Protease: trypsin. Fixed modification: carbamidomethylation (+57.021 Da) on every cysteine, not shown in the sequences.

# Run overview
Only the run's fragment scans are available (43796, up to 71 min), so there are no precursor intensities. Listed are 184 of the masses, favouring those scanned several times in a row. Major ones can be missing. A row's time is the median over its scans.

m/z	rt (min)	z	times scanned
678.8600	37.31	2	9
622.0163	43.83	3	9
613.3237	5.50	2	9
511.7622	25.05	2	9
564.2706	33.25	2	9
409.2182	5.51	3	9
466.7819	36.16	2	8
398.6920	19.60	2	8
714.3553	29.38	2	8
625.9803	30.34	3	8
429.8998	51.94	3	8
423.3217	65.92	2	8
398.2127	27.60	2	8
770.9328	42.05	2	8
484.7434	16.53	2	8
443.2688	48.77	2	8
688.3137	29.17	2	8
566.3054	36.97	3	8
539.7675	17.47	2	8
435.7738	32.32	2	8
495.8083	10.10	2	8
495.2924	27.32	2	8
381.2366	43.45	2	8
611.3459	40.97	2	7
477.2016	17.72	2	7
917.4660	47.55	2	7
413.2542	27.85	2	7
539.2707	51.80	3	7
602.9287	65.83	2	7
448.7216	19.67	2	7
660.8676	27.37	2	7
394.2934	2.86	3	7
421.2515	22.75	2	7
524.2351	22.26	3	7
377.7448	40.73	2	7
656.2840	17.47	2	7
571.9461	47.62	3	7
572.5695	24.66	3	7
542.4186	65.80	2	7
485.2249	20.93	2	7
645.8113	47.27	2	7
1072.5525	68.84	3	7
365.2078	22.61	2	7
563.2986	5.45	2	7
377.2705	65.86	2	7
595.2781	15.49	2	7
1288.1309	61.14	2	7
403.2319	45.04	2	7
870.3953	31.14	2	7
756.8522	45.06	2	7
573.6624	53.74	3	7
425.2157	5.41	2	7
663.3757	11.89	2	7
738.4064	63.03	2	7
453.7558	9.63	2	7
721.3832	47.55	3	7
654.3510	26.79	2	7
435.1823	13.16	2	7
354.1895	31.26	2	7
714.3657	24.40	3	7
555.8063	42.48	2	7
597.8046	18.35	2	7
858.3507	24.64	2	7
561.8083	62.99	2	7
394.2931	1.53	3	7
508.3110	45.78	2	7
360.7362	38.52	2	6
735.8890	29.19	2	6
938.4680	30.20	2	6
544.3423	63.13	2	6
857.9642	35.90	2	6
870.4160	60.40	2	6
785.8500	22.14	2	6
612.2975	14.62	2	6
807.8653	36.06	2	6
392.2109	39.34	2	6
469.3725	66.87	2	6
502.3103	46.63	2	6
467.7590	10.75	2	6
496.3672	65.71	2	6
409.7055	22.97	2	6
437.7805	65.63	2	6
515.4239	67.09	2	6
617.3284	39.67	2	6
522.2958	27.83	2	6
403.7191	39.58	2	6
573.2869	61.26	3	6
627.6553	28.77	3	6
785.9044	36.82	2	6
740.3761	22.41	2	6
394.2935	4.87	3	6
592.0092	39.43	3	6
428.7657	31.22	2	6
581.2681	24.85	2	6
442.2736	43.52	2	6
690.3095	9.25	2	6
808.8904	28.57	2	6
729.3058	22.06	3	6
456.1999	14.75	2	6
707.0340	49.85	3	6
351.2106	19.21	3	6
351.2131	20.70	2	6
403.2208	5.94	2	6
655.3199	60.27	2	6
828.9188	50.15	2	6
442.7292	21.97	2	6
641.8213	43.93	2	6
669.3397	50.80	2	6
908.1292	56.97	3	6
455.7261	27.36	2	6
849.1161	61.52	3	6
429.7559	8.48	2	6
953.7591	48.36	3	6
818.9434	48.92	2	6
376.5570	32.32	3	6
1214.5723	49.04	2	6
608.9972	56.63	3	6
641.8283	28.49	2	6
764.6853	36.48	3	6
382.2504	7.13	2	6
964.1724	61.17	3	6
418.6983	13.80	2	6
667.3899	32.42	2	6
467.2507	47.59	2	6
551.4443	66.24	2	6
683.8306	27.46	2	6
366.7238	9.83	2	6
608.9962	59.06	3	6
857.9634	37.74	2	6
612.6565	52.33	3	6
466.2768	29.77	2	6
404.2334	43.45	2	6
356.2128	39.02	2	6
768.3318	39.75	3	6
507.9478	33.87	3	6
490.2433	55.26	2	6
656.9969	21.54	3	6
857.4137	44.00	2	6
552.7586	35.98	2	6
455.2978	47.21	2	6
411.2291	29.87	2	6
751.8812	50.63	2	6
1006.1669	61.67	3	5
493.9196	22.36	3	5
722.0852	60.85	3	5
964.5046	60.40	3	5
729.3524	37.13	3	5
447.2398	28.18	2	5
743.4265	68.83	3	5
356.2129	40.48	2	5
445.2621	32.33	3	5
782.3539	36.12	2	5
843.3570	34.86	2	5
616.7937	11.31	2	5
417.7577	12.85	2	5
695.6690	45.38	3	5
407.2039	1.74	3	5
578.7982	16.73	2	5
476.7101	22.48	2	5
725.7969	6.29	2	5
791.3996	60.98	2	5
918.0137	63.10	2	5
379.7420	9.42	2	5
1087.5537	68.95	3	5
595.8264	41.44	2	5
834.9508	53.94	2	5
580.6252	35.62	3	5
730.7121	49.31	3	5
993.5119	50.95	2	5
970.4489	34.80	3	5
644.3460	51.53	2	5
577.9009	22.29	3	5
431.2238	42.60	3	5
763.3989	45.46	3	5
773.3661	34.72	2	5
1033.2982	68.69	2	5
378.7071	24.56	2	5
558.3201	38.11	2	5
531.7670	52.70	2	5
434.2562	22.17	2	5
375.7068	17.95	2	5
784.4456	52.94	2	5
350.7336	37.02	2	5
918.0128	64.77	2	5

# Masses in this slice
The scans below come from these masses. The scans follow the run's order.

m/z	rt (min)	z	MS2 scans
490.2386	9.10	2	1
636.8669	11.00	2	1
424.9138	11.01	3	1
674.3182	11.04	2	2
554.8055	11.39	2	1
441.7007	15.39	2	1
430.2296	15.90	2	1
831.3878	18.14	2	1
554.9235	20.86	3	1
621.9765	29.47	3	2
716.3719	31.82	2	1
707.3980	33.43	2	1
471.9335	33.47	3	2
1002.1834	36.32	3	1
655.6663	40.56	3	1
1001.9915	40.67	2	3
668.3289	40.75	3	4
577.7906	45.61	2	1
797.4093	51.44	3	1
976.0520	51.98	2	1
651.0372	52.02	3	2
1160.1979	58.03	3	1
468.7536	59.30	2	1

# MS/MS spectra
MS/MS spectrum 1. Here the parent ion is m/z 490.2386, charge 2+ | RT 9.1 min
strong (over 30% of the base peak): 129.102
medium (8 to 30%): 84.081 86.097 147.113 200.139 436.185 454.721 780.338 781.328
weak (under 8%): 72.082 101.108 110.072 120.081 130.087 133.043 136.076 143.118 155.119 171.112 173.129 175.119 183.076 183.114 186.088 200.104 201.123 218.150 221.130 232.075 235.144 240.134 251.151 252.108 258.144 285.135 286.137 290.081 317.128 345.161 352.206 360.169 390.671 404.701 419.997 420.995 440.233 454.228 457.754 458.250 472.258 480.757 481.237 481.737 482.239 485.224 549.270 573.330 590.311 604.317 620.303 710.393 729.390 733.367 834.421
Peptide: AKCAICEK [98%]
Peak assignments: 147.113: y1 +K, 436.185: y3 +CE, 549.270: y4 +I, 620.303: y5 +A, 780.338: y6 +C, 390.671: y6++, 454.721: y7++ +K, 200.139: b2 +AK, 360.169: b3 +C, 129.102: y1-H2O, 130.087: y1-NH3, 258.144: y2-H2O, 183.114: b2-NH3, 481.237: precursor-H2O++, 345.161: int CAI, 84.081: imm(K-NH3), 86.097: imm(L/I), 101.108: imm(K), 133.043: imm(C(cam)), 481.737: precursor-H2O++ 13C, 482.239: precursor-H2O++ 13C2

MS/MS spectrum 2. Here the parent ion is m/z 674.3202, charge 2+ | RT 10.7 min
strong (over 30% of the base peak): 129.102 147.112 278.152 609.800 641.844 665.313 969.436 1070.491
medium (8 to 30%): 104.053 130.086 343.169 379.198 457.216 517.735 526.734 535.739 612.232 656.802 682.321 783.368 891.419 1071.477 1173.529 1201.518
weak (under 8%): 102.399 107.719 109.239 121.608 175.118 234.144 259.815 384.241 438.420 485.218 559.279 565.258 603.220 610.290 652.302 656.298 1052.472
Peptide: EGRNPQTGETMK [99%]
Peak assignments: 147.112: y1 +K, 278.152: y2 +M, 379.198: y3 +T, 565.258: y5 +GE, 891.419: y8 +PQT, 609.800: y11++ +GRN, 343.169: b3 +EGR, 457.216: b4 +N, 682.321: b6 +PQ, 783.368: b7 +T, 969.436: b9 +GE, 485.218: b9++, 1070.491: b10 +T, 535.739: b10++, 1201.518: b11 +M, 129.102: y1-H2O, 130.086: y1-NH3, 1052.472: b10-H2O, 526.734: b10-H2O++, 1173.529: a11, 665.313: precursor-H2O++, 104.053: imm(M)

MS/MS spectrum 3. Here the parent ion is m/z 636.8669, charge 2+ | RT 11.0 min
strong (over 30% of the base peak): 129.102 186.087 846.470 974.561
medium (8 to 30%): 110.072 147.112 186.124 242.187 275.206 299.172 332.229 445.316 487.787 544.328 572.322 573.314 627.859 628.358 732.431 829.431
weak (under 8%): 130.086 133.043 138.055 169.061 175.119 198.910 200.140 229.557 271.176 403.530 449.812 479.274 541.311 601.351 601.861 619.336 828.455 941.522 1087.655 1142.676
Peptide: ANIKNGTELGKK [99%]
Peak assignments: 147.112: y1 +K, 275.206: y2 +K, 332.229: y3 +G, 445.316: y4 +L, 732.431: y7 +GTE, 846.470: y8 +N, 974.561: y9 +K, 487.787: y9++, 1087.655: y10 +I, 544.328: y10++, 601.351: y11++ +N, 186.087: b2 +AN, 299.172: b3 +I, 541.311: b5 +KN, 941.522: b9, 129.102: y1-H2O, 130.086: y1-NH3, 828.455: y8-H2O, 829.431: y8-NH3, 479.274: y9-NH3++, 169.061: b2-NH3, 271.176: a3, 627.859: precursor-H2O++, 628.358: precursor-NH3++, 186.124: int GK, 242.187: int IK

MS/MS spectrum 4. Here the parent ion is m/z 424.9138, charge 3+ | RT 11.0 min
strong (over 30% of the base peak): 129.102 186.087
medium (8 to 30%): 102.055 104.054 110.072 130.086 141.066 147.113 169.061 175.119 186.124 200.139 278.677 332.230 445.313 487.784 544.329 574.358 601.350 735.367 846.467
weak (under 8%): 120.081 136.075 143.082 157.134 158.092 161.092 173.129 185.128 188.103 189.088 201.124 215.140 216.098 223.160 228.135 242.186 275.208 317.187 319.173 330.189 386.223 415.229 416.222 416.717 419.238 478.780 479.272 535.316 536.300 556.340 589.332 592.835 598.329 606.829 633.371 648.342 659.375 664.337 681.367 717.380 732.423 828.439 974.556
The same neutral mass as scan 3, in a different charge state and at about the same time. Recurring here: scan 3's y3, y4, y7, y8, y9, y9++, y10++ and y11++.
Peptide: ANIKNGTELGKK [99%]
Peak assignments: 147.113: y1 +K, 275.208: y2 +K, 332.230: y3 +G, 445.313: y4 +L, 223.160: y4++, 574.358: y5 +E, 732.423: y7 +GT, 846.467: y8 +N, 974.556: y9 +K, 487.784: y9++, 544.329: y10++ +I, 601.350: y11++ +N, 186.087: b2 +AN, 598.329: b6, 129.102: y1-H2O, 130.086: y1-NH3, 556.340: y5-H2O, 278.677: y5-H2O++, 415.229: y8-NH3++, 478.780: y9-H2O++, 479.272: y9-NH3++, 535.316: y10-H2O++, 592.835: y11-NH3++, 169.061: b2-NH3, 681.367: b7-H2O, 158.092: a2, 419.238: precursor-NH3+++, 186.124: int GK, 200.139: int NI-CO, 228.135: int NI, 242.186: int IK, 102.055: imm(E)

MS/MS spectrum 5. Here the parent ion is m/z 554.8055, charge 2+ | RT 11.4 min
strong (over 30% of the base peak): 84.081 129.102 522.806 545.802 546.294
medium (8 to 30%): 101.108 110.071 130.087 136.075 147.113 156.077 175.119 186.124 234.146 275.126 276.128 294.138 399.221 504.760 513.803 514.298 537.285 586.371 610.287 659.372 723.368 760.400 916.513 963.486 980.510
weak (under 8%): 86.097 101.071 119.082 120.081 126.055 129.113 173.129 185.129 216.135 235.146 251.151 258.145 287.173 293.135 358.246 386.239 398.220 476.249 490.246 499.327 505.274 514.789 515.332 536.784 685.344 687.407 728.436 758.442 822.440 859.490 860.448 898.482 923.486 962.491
Peptide: KGTVLTQM[Oxidation]SK [99%]
Peak assignments: 147.113: y1 +K, 234.146: y2 +S, 610.287: y5 +TQM[Oxidation], 723.368: y6 +L, 822.440: y7 +V, 923.486: y8 +T, 980.510: y9 +G, 186.124: b2 +KG, 287.173: b3 +T, 386.239: b4 +V, 499.327: b5 +L, 728.436: b7 +TQ, 962.491: b9 +M[Oxidation]S, 129.102: y1-H2O, 130.087: y1-NH3, 216.135: y2-H2O, 659.372: y6-CH4SO, 758.442: y7-CH4SO, 859.490: y8-CH4SO, 916.513: y9-CH4SO, 963.486: y9-NH3, 101.108: a1, 358.246: a4, 522.806: precursor-CH4SO++, 545.802: precursor-H2O++, 546.294: precursor-NH3++, 258.145: int GTV, 84.081: imm(K-NH3), 86.097: imm(L/I), 101.071: imm(Q)

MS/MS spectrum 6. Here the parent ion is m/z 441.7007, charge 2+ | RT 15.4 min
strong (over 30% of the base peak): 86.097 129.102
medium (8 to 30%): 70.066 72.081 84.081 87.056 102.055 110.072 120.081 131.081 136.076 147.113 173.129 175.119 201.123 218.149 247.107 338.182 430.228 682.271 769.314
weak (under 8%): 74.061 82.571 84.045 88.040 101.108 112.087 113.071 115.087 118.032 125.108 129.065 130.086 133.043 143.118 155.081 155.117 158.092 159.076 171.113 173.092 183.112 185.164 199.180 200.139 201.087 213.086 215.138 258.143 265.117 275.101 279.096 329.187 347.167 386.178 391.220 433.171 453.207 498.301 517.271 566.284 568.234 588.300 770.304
Peptide: LSNDDYR [99%]
Peak assignments: 175.119: y1 +R, 338.182: y2 +Y, 453.207: y3 +D, 568.234: y4 +D, 682.271: y5 +N, 769.314: y6 +S, 201.123: b2 +LS, 158.092: y1-NH3, 183.112: b2-H2O, 173.129: a2, 279.096: int DY, 86.097: imm(L/I), 87.056: imm(N), 88.040: imm(D), 112.087: imm(R-NH3), 136.076: imm(Y)

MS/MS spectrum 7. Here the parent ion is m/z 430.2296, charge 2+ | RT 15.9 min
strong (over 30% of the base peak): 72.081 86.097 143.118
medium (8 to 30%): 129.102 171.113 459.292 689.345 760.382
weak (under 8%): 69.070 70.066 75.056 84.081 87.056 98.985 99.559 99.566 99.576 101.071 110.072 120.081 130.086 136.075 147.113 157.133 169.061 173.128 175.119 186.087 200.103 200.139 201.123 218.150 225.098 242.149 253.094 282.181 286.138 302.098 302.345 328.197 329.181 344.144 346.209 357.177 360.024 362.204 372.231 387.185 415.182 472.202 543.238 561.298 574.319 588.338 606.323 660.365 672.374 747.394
Peptide: VADDIQAK [99%]
Peak assignments: 147.113: y1 +K, 218.150: y2 +A, 346.209: y3 +Q, 459.292: y4 +I, 574.319: y5 +D, 689.345: y6 +D, 760.382: y7 +A, 171.113: b2 +VA, 286.138: b3 +D, 129.102: y1-H2O, 130.086: y1-NH3, 200.139: y2-H2O, 201.123: y2-NH3, 328.197: y3-H2O, 329.181: y3-NH3, 143.118: a2, 200.103: int QA, 242.149: int IQ, 302.098: int ADD, 344.144: int DDI, 357.177: int DIQ, 415.182: int ADDI, 472.202: int DDIQ, 72.081: imm(V), 84.081: imm(K-NH3), 86.097: imm(L/I), 101.071: imm(Q)
Probable second peptide in the scan: ISVAQGASK [z=2] - 362.204: y4, 561.298: y6, 660.365: y7, 747.394: y8

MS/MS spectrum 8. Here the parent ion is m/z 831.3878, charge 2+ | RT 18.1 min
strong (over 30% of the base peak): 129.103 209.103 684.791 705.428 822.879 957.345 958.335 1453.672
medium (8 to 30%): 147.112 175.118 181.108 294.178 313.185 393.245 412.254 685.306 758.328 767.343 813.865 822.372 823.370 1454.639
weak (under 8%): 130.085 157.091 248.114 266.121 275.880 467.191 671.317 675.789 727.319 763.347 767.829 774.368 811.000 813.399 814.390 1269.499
Peptide: HAGSNGACSDPSKVFK [90%]
Peak assignments: 147.112: y1 +K, 294.178: y2 +F, 393.245: y3 +V, 705.428: y6 +PSK, 1453.672: y14, 727.319: y14++, 209.103: b2 +HA, 266.121: b3 +G, 467.191: b5 +SN, 957.345: b10, 1269.499: b13 +PSK, 684.791: b14++ +V, 758.328: b15++ +F, 129.103: y1-H2O, 130.085: y1-NH3, 248.114: b3-H2O, 675.789: b14-H2O++, 181.108: a2, 822.372: precursor-H2O++, 822.879: precursor-NH3++, 313.185: int PSK, 412.254: int PSKV

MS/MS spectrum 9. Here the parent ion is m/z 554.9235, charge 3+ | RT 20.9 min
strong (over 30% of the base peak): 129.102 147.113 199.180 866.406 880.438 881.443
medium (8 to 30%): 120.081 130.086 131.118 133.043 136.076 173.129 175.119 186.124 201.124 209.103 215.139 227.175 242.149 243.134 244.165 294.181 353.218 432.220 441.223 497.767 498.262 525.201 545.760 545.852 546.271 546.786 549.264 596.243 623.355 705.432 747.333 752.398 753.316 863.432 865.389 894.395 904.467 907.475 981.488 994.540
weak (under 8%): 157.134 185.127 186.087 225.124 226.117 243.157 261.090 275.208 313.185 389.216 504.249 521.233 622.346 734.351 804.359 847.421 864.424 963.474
Against scan 8, the neutral mass is about 0.99 Da heavier. Shared peaks include that scan's b2, y1, y2 and y6.
Peptide: HAGSN[Deamidated]GACSDPSKVFK [80%]
Peak assignments: 147.113: y1 +K, 294.181: y2 +F, 705.432: y6, 353.218: y6++, 209.103: b2 +HA, 525.201: b6, 596.243: b7 +A, 129.102: y1-H2O, 130.086: y1-NH3, 120.081: imm(F), 133.043: imm(C(cam))

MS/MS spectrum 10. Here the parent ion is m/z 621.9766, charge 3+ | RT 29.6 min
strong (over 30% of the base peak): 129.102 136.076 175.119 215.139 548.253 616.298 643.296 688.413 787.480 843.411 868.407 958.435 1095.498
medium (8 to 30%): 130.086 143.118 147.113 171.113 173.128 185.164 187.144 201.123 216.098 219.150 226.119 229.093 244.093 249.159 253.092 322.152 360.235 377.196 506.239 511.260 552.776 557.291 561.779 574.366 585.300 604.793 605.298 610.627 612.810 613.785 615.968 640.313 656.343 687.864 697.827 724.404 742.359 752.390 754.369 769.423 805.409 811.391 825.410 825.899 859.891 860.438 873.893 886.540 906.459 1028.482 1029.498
Peptide: KNNLDAIHDTVHEMAR [99%]
Peak assignments: 175.119: y1 +R, 377.196: y3 +MA, 506.239: y4 +E, 643.296: y5 +H, 322.152: y5++, 742.359: y6 +V, 843.411: y7 +T, 958.435: y8 +D, 1095.498: y9 +H, 548.253: y9++, 604.793: y10++ +I, 640.313: y11++ +A, 697.827: y12++ +D, 754.369: y13++ +L, 811.391: y14++ +N, 868.407: y15++ +N, 585.300: b5, 769.423: b7 +AI, 511.260: b9++ +HD, 561.779: b10++ +T, 825.410: y7-H2O, 859.891: y15-NH3++, 226.119: b2-NH3, 752.390: b7-NH3, 552.776: b10-H2O++, 615.968: precursor-H2O+++, 616.298: precursor-NH3+++, 173.128: int TV-CO, 201.123: int TV, 229.093: int NN, 253.092: int HD, 605.298: y10++ 13C
Probable second peptide in the scan: QSSGENCDVVVNTLGKR [z=3] - 216.098: b2, 360.235: y3, 574.366: y5, 688.413: y6, 787.480: y7, 886.540: y8

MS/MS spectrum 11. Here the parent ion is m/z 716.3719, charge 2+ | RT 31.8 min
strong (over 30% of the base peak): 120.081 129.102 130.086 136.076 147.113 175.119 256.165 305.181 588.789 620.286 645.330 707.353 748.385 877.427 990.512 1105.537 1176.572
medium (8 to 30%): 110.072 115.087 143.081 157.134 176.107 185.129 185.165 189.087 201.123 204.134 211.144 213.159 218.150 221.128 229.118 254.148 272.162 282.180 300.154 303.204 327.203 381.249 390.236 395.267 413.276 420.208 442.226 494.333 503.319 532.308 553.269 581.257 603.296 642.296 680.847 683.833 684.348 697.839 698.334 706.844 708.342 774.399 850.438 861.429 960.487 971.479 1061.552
Peptide: AAIADLEKAEDSAK [99%]
Peak assignments: 147.113: y1 +K, 218.150: y2 +A, 305.181: y3 +S, 420.208: y4 +D, 620.286: y6 +AE, 748.385: y7 +K, 877.427: y8 +E, 990.512: y9 +L, 1105.537: y10 +D, 553.269: y10++, 1176.572: y11 +A, 588.789: y11++, 645.330: y12++ +I, 680.847: y13++ +A, 143.081: b2 +AA, 256.165: b3 +I, 327.203: b4 +A, 442.226: b5 +D, 684.348: b7 +LE, 129.102: y1-H2O, 130.086: y1-NH3, 201.123: y2-NH3, 115.087: a2, 707.353: precursor-H2O++, 157.134: int AI-CO, 185.129: int AI, 229.118: int DL, 300.154: int IAD

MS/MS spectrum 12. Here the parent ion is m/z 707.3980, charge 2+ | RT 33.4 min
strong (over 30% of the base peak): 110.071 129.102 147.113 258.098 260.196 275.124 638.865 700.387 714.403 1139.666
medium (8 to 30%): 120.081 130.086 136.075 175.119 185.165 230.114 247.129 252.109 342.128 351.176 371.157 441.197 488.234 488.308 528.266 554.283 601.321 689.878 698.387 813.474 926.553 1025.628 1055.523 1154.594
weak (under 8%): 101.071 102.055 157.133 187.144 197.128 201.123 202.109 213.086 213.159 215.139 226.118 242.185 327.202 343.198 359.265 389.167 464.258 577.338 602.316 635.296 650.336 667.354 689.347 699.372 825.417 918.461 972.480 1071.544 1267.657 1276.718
Peptide: HHNVILPDEVLK [99%]
Peak assignments: 147.113: y1 +K, 260.196: y2 +L, 359.265: y3 +V, 488.308: y4 +E, 700.387: y6 +PD, 813.474: y7 +L, 926.553: y8 +I, 1025.628: y9 +V, 1139.666: y10 +N, 1276.718: y11 +H, 638.865: y11++, 275.124: b2 +HH, 389.167: b3 +N, 488.234: b4 +V, 601.321: b5 +I, 714.403: b6 +L, 1055.523: b9 +PDE, 528.266: b9++, 1154.594: b10 +V, 129.102: y1-H2O, 130.086: y1-NH3, 242.185: y2-H2O, 371.157: b3-H2O, 247.129: a2, 698.387: precursor-H2O++, 185.165: int VI-CO, 213.086: int PD, 213.159: int VI, 252.109: int HN, 327.202: int NVI, 342.128: int PDE, 351.176: int HNV, 441.197: int PDEV, 464.258: int HNVI, 554.283: int PDEVL, 102.055: imm(E), 110.071: imm(H)

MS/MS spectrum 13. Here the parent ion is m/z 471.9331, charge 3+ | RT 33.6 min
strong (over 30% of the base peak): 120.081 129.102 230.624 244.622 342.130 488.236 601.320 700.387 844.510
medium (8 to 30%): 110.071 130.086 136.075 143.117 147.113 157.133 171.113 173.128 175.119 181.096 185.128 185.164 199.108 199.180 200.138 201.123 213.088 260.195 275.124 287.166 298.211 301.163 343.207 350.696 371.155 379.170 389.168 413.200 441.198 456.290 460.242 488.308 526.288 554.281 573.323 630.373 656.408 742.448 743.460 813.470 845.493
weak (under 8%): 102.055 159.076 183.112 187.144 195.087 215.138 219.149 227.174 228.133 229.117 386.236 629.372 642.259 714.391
The same neutral mass as scan 12, at another charge and at about the same time. The peaks in common include that scan's b3, b4, b5, y1, y2, y4, y6 and y7.
Peptide: HHNVILPDEVLK [99%]
Peak assignments: 147.113: y1 +K, 260.195: y2 +L, 488.308: y4 +EV, 700.387: y6 +PD, 350.696: y6++, 813.470: y7 +L, 275.124: b2 +HH, 389.168: b3 +N, 195.087: b3++, 488.236: b4 +V, 244.622: b4++, 601.320: b5 +I, 301.163: b5++, 129.102: y1-H2O, 130.086: y1-NH3, 371.155: b3-H2O, 460.242: a4, 573.323: a5, 199.180: int IL-CO, 201.123: int EV-CO, 213.088: int PD, 227.174: int IL, 229.117: int EV, 342.130: int PDE, 441.198: int PDEV, 554.281: int PDEVL, 102.055: imm(E), 110.071: imm(H)

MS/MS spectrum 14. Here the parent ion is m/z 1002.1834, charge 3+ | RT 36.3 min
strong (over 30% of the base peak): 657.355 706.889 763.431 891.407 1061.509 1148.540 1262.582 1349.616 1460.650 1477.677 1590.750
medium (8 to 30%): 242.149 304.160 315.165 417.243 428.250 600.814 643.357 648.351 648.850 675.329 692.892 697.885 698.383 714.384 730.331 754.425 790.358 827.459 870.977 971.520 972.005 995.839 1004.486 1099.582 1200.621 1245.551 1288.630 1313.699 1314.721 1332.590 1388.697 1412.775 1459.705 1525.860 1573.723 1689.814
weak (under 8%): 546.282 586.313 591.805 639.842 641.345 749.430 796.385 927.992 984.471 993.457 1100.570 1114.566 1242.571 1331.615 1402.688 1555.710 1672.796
Peptide: AKDLGTQKEQTIVIQSNSGLTDEEIER isolated at M+2 [99%]
Peak assignments: 304.160: y2 +ER, 417.243: y3 +I, 546.282: y4 +E, 675.329: y5 +E, 790.358: y6 +D, 891.407: y7 +T, 1004.486: y8 +L, 1061.509: y9 +G, 1148.540: y10 +S, 1262.582: y11 +N, 1349.616: y12 +S, 1477.677: y13 +Q, 1590.750: y14 +I, 1689.814: y15 +V, 315.165: b3 +AKD, 428.250: b4 +L, 586.313: b6 +GT, 714.384: b7 +Q, 971.520: b9 +KE, 1099.582: b10 +Q, 1200.621: b11 +T, 600.814: b11++, 1313.699: b12 +I, 657.355: b12++, 1412.775: b13 +V, 706.889: b13++, 1525.860: b14 +I, 763.431: b14++, 827.459: b15++ +Q, 870.977: b16++ +S, 927.992: b17++ +N, 1245.551: y11-NH3, 1331.615: y12-H2O, 1332.590: y12-NH3, 1460.650: y13-NH3, 730.331: y13-H2O++, 1573.723: y14-NH3, 1672.796: y15-NH3, 591.805: b11-H2O++, 648.351: b12-H2O++, 648.850: b12-NH3++, 697.885: b13-H2O++, 698.383: b13-NH3++, 754.425: b14-H2O++, 995.839: precursor-NH3+++, 242.149: int IQ

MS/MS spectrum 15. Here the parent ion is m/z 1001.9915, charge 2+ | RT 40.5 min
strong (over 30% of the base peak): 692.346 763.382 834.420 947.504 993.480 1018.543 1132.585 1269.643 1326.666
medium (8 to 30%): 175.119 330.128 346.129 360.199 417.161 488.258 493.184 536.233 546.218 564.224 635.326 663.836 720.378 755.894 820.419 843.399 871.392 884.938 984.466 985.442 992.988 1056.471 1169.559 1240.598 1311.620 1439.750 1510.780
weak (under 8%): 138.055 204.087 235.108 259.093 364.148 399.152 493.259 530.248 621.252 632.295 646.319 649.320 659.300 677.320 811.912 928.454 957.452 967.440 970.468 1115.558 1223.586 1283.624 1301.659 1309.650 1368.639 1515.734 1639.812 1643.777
Peptide: FSEEAIGHNALAAGFQGQR [99%]
Peak assignments: 175.119: y1 +R, 360.199: y3 +GQ, 488.258: y4 +Q, 635.326: y5 +F, 692.346: y6 +G, 763.382: y7 +A, 834.420: y8 +A, 947.504: y9 +L, 1018.543: y10 +A, 1132.585: y11 +N, 1269.643: y12 +H, 1326.666: y13 +G, 663.836: y13++, 1439.750: y14 +I, 720.378: y14++, 1510.780: y15 +A, 755.894: y15++, 1639.812: y16 +E, 820.419: y16++, 884.938: y17++ +E, 928.454: y18++ +S, 235.108: b2 +FS, 364.148: b3 +E, 564.224: b5 +EA, 677.320: b6 +I, 871.392: b8 +GH, 985.442: b9 +N, 1056.471: b10 +A, 1169.559: b11 +L, 1240.598: b12 +A, 1311.620: b13 +A, 1368.639: b14 +G, 1515.734: b15 +F, 1643.777: b16 +Q, 1115.558: y11-NH3, 1309.650: y13-NH3, 811.912: y16-NH3++, 546.218: b5-H2O, 659.300: b6-H2O, 536.233: a5, 649.320: a6, 843.399: a8, 992.988: precursor-H2O++, 993.480: precursor-NH3++, 259.093: int EE, 330.128: int EEA, 417.161: int SEEA

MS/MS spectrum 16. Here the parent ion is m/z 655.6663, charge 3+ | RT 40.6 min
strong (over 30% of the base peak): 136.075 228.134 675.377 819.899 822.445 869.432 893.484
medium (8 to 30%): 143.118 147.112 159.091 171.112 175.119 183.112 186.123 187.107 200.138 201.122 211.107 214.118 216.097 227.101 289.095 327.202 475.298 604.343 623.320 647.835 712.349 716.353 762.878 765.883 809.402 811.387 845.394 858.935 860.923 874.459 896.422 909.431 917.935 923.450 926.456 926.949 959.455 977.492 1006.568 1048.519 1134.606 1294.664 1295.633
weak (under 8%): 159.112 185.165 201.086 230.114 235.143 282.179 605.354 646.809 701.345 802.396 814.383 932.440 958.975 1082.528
Peptide: INVNTECQLAFAEATRK [99%]
Peak assignments: 147.112: y1 +K, 475.298: y4 +ATR, 604.343: y5 +E, 675.377: y6 +A, 822.445: y7 +F, 893.484: y8 +A, 1006.568: y9 +L, 1294.664: y11 +CQ, 647.835: y11++, 712.349: y12++ +E, 762.878: y13++ +T, 819.899: y14++ +N, 869.432: y15++ +V, 926.456: y16++ +N, 228.134: b2 +IN, 327.202: b3 +V, 811.387: y14-NH3++, 860.923: y15-NH3++, 917.935: y16-NH3++, 211.107: b2-NH3, 200.138: a2, 186.123: int NV-CO, 201.086: int AE, 214.118: int NV, 216.097: int NT, 289.095: int CQ

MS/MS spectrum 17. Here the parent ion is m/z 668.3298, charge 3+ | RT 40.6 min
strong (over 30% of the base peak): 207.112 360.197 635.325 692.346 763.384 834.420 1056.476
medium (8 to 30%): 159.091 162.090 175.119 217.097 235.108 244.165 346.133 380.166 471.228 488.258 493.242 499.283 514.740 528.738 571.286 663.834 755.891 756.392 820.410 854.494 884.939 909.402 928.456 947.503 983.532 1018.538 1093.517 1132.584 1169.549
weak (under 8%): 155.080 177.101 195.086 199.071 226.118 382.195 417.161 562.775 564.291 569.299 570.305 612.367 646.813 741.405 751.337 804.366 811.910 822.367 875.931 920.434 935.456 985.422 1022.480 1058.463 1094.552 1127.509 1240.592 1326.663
The same neutral mass as scan 15, in a different charge state and at about the same time. The peaks in common include that scan's y10, y11, y13, y13++, y15++, y16++, y17++ and y18++.
Peptide: FSEEAIGHNALAAGFQGQR [99%]
Peak assignments: 175.119: y1 +R, 360.197: y3 +GQ, 488.258: y4 +Q, 635.325: y5 +F, 692.346: y6 +G, 763.384: y7 +A, 382.195: y7++, 834.420: y8 +A, 947.503: y9 +L, 1018.538: y10 +A, 1132.584: y11 +N, 1326.663: y13 +GH, 663.834: y13++, 755.891: y15++ +AI, 820.410: y16++ +E, 884.939: y17++ +E, 928.456: y18++ +S, 235.108: b2 +FS, 1056.476: b10, 528.738: b10++, 1169.549: b11 +L, 1240.592: b12 +A, 471.228: y4-NH3, 811.910: y16-NH3++, 875.931: y17-H2O++, 217.097: b2-H2O, 207.112: a2, 195.086: int GH, 380.166: int GHNA, 417.161: int SEEA, 756.392: y15++ 13C

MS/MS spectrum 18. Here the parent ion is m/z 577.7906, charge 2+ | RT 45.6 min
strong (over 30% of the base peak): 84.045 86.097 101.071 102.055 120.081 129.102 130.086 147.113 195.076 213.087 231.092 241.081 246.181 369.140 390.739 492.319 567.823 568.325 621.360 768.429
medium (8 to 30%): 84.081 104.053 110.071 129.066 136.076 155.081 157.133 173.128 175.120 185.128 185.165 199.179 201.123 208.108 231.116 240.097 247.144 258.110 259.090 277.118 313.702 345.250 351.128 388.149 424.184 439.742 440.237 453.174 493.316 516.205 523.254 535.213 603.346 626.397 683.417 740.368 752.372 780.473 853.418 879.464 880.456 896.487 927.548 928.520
Peptide: EEQFEFVVK [99%]
Peak assignments: 147.113: y1 +K, 246.181: y2 +V, 345.250: y3 +V, 492.319: y4 +F, 621.360: y5 +E, 768.429: y6 +F, 896.487: y7 +Q, 259.090: b2 +EE, 129.102: y1-H2O, 130.086: y1-NH3, 603.346: y5-H2O, 879.464: y7-NH3, 439.742: y7-H2O++, 440.237: y7-NH3++, 241.081: b2-H2O, 369.140: b3-H2O, 516.205: b4-H2O, 102.055: a1, 240.097: int EQ-H2O, 247.144: int FV, 258.110: int EQ, 277.118: int FE, 424.184: int FEF, 523.254: int FEFV, 84.045: imm(E-H2O), 84.081: imm(K-NH3), 101.071: imm(Q), 120.081: imm(F)

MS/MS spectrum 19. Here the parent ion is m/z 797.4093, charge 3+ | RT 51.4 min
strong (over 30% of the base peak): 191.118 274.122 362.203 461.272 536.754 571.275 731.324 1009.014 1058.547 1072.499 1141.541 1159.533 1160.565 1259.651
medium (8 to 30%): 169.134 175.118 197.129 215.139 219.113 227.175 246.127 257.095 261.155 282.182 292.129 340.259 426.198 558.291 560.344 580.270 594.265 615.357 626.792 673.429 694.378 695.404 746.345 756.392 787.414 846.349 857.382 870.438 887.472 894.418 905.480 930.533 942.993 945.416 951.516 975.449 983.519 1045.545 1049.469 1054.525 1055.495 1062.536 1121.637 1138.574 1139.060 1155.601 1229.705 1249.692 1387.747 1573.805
Peptide: GPIADKLQQGLQPVVDHATCSR [90%]
Peak assignments: 175.118: y1 +R, 594.265: y5, 731.324: y6 +H, 846.349: y7 +D, 945.416: y8 +V, 1141.541: y10 +PV, 571.275: y10++, 695.404: b7, 951.516: b9 +QQ, 1121.637: b11 +GL, 1249.692: b12 +Q, 626.792: y11-NH3++, 282.182: int PIA

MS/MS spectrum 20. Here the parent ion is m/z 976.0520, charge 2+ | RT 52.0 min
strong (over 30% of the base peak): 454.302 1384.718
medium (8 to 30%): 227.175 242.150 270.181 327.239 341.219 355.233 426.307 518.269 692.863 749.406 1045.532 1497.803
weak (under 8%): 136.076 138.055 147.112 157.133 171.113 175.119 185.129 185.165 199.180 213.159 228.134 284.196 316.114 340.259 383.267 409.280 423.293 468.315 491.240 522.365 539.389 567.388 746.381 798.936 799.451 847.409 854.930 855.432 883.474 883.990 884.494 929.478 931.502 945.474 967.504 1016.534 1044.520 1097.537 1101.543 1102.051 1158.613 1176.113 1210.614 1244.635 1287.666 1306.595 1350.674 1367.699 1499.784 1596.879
Peptide: AIGLVIPELNGKLDGSAQR [99%]
Peak assignments: 175.119: y1 +R, 518.269: y5, 746.381: y7 +LD, 931.502: y9 +GK, 1045.532: y10 +N, 1158.613: y11 +L, 1287.666: y12 +E, 1384.718: y13 +P, 692.863: y13++, 1497.803: y14 +I, 749.406: y14++, 1596.879: y15 +V, 798.936: y15++, 883.990: y17++ +GL, 185.129: b2 +AI, 242.150: b3 +G, 355.233: b4 +L, 454.302: b5 +V, 567.388: b6 +I, 1367.699: y13-NH3, 157.133: a2, 327.239: a4, 426.307: a5, 539.389: a6, 171.113: int IG, 185.165: int LV-CO, 213.159: int LV, 228.134: int LN, 270.181: int GLV, 284.196: int IGL, 383.267: int IGLV, 423.293: int LVIP, 884.494: y17++ 13C

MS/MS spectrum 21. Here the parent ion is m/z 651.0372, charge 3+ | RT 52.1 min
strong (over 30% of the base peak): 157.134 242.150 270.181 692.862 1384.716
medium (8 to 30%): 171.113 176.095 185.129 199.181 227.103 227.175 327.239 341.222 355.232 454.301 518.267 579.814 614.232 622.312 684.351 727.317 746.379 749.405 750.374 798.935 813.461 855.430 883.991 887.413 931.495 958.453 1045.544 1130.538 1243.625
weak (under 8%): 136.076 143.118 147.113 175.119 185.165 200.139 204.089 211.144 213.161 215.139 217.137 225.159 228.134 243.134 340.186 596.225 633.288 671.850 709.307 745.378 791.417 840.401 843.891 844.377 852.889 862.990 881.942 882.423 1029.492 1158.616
Same neutral mass as scan 20, in a different charge state and at about the same time. Shared peaks include scan 20's y9, y10, y11, y13, y13++, y14++, y15++ and y17++.
Peptide: AIGLVIPELNGKLDGSAQR [99%]
Peak assignments: 175.119: y1 +R, 518.267: y5, 746.379: y7 +LD, 931.495: y9 +GK, 1045.544: y10 +N, 1158.616: y11 +L, 579.814: y11++, 1384.716: y13 +PE, 692.862: y13++, 749.405: y14++ +I, 798.935: y15++ +V, 883.991: y17++ +GL, 185.129: b2 +AI, 242.150: b3 +G, 355.232: b4 +L, 454.301: b5 +V, 684.351: y13-NH3++, 157.134: a2, 327.239: a4, 143.118: int IG-CO, 171.113: int IG, 185.165: int LV-CO, 200.139: int LN-CO, 211.144: int IP, 213.161: int LV, 215.139: int EL-CO, 227.103: int PE, 228.134: int LN, 243.134: int EL, 270.181: int GLV, 340.186: int IPE

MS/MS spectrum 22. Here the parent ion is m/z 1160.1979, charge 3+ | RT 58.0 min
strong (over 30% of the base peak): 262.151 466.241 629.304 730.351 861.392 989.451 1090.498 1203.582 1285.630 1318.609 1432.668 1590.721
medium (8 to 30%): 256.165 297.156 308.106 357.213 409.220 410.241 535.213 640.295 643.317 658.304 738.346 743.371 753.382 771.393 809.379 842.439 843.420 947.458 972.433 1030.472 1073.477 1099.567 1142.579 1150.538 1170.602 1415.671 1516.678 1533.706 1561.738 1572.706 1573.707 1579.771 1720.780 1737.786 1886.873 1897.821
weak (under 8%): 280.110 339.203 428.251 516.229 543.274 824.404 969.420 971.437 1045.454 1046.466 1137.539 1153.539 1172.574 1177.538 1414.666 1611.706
Peptide: AALTADDIAKEADFFCFGTNDLTQMTYGFSR isolated at M+2 [99%]
Peak assignments: 262.151: y2 +SR, 409.220: y3 +F, 466.241: y4 +G, 629.304: y5 +Y, 730.351: y6 +T, 861.392: y7 +M, 989.451: y8 +Q, 1090.498: y9 +T, 1203.582: y10 +L, 1318.609: y11 +D, 1533.706: y13 +TN, 1590.721: y14 +G, 1737.786: y15 +F, 1897.821: y16 +C, 256.165: b3 +AAL, 357.213: b4 +T, 428.251: b5 +A, 543.274: b6 +D, 658.304: b7 +D, 771.393: b8 +I, 1099.567: b11 +AKE, 1170.602: b12 +A, 1285.630: b13 +D, 643.317: b13++, 1579.771: b15 +FF, 1886.873: b17 +CF, 971.437: y8-H2O, 1073.477: y9-NH3, 1516.678: y13-NH3, 1572.706: y14-H2O, 1573.707: y14-NH3, 339.203: b4-H2O, 410.241: b5-H2O, 640.295: b7-H2O, 753.382: b8-H2O, 1415.671: b14-NH3, 280.110: int FC-CO, 308.106: int FC, 972.433: y8-H2O 13C

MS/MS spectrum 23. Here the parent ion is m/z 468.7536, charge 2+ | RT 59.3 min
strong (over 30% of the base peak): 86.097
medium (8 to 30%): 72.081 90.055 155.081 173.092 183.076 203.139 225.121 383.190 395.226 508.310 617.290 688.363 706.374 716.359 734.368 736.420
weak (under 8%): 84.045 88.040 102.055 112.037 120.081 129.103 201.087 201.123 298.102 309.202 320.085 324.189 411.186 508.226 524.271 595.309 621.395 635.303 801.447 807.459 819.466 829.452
Peptide: unknown

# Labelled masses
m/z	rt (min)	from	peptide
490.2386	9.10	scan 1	AKCAICEK
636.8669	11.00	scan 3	ANIKNGTELGKK
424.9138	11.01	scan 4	ANIKNGTELGKK
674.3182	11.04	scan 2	EGRNPQTGETMK
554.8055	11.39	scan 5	KGTVLTQM[Oxidation]SK
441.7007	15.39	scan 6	LSNDDYR
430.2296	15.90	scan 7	VADDIQAK
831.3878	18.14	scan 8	HAGSNGACSDPSKVFK
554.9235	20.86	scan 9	HAGSN[Deamidated]GACSDPSKVFK (uncertain)
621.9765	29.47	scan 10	KNNLDAIHDTVHEMAR
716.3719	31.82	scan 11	AAIADLEKAEDSAK
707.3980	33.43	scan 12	HHNVILPDEVLK
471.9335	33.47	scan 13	HHNVILPDEVLK
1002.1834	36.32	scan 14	AKDLGTQKEQTIVIQSNSGLTDEEIER isolated at M+2
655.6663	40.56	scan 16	INVNTECQLAFAEATRK
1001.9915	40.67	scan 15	FSEEAIGHNALAAGFQGQR
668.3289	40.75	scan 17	FSEEAIGHNALAAGFQGQR
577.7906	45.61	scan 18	EEQFEFVVK
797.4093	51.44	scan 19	GPIADKLQQGLQPVVDHATCSR
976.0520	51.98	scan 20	AIGLVIPELNGKLDGSAQR
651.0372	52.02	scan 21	AIGLVIPELNGKLDGSAQR
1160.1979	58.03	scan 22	AALTADDIAKEADFFCFGTNDLTQMTYGFSR isolated at M+2
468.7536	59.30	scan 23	unknown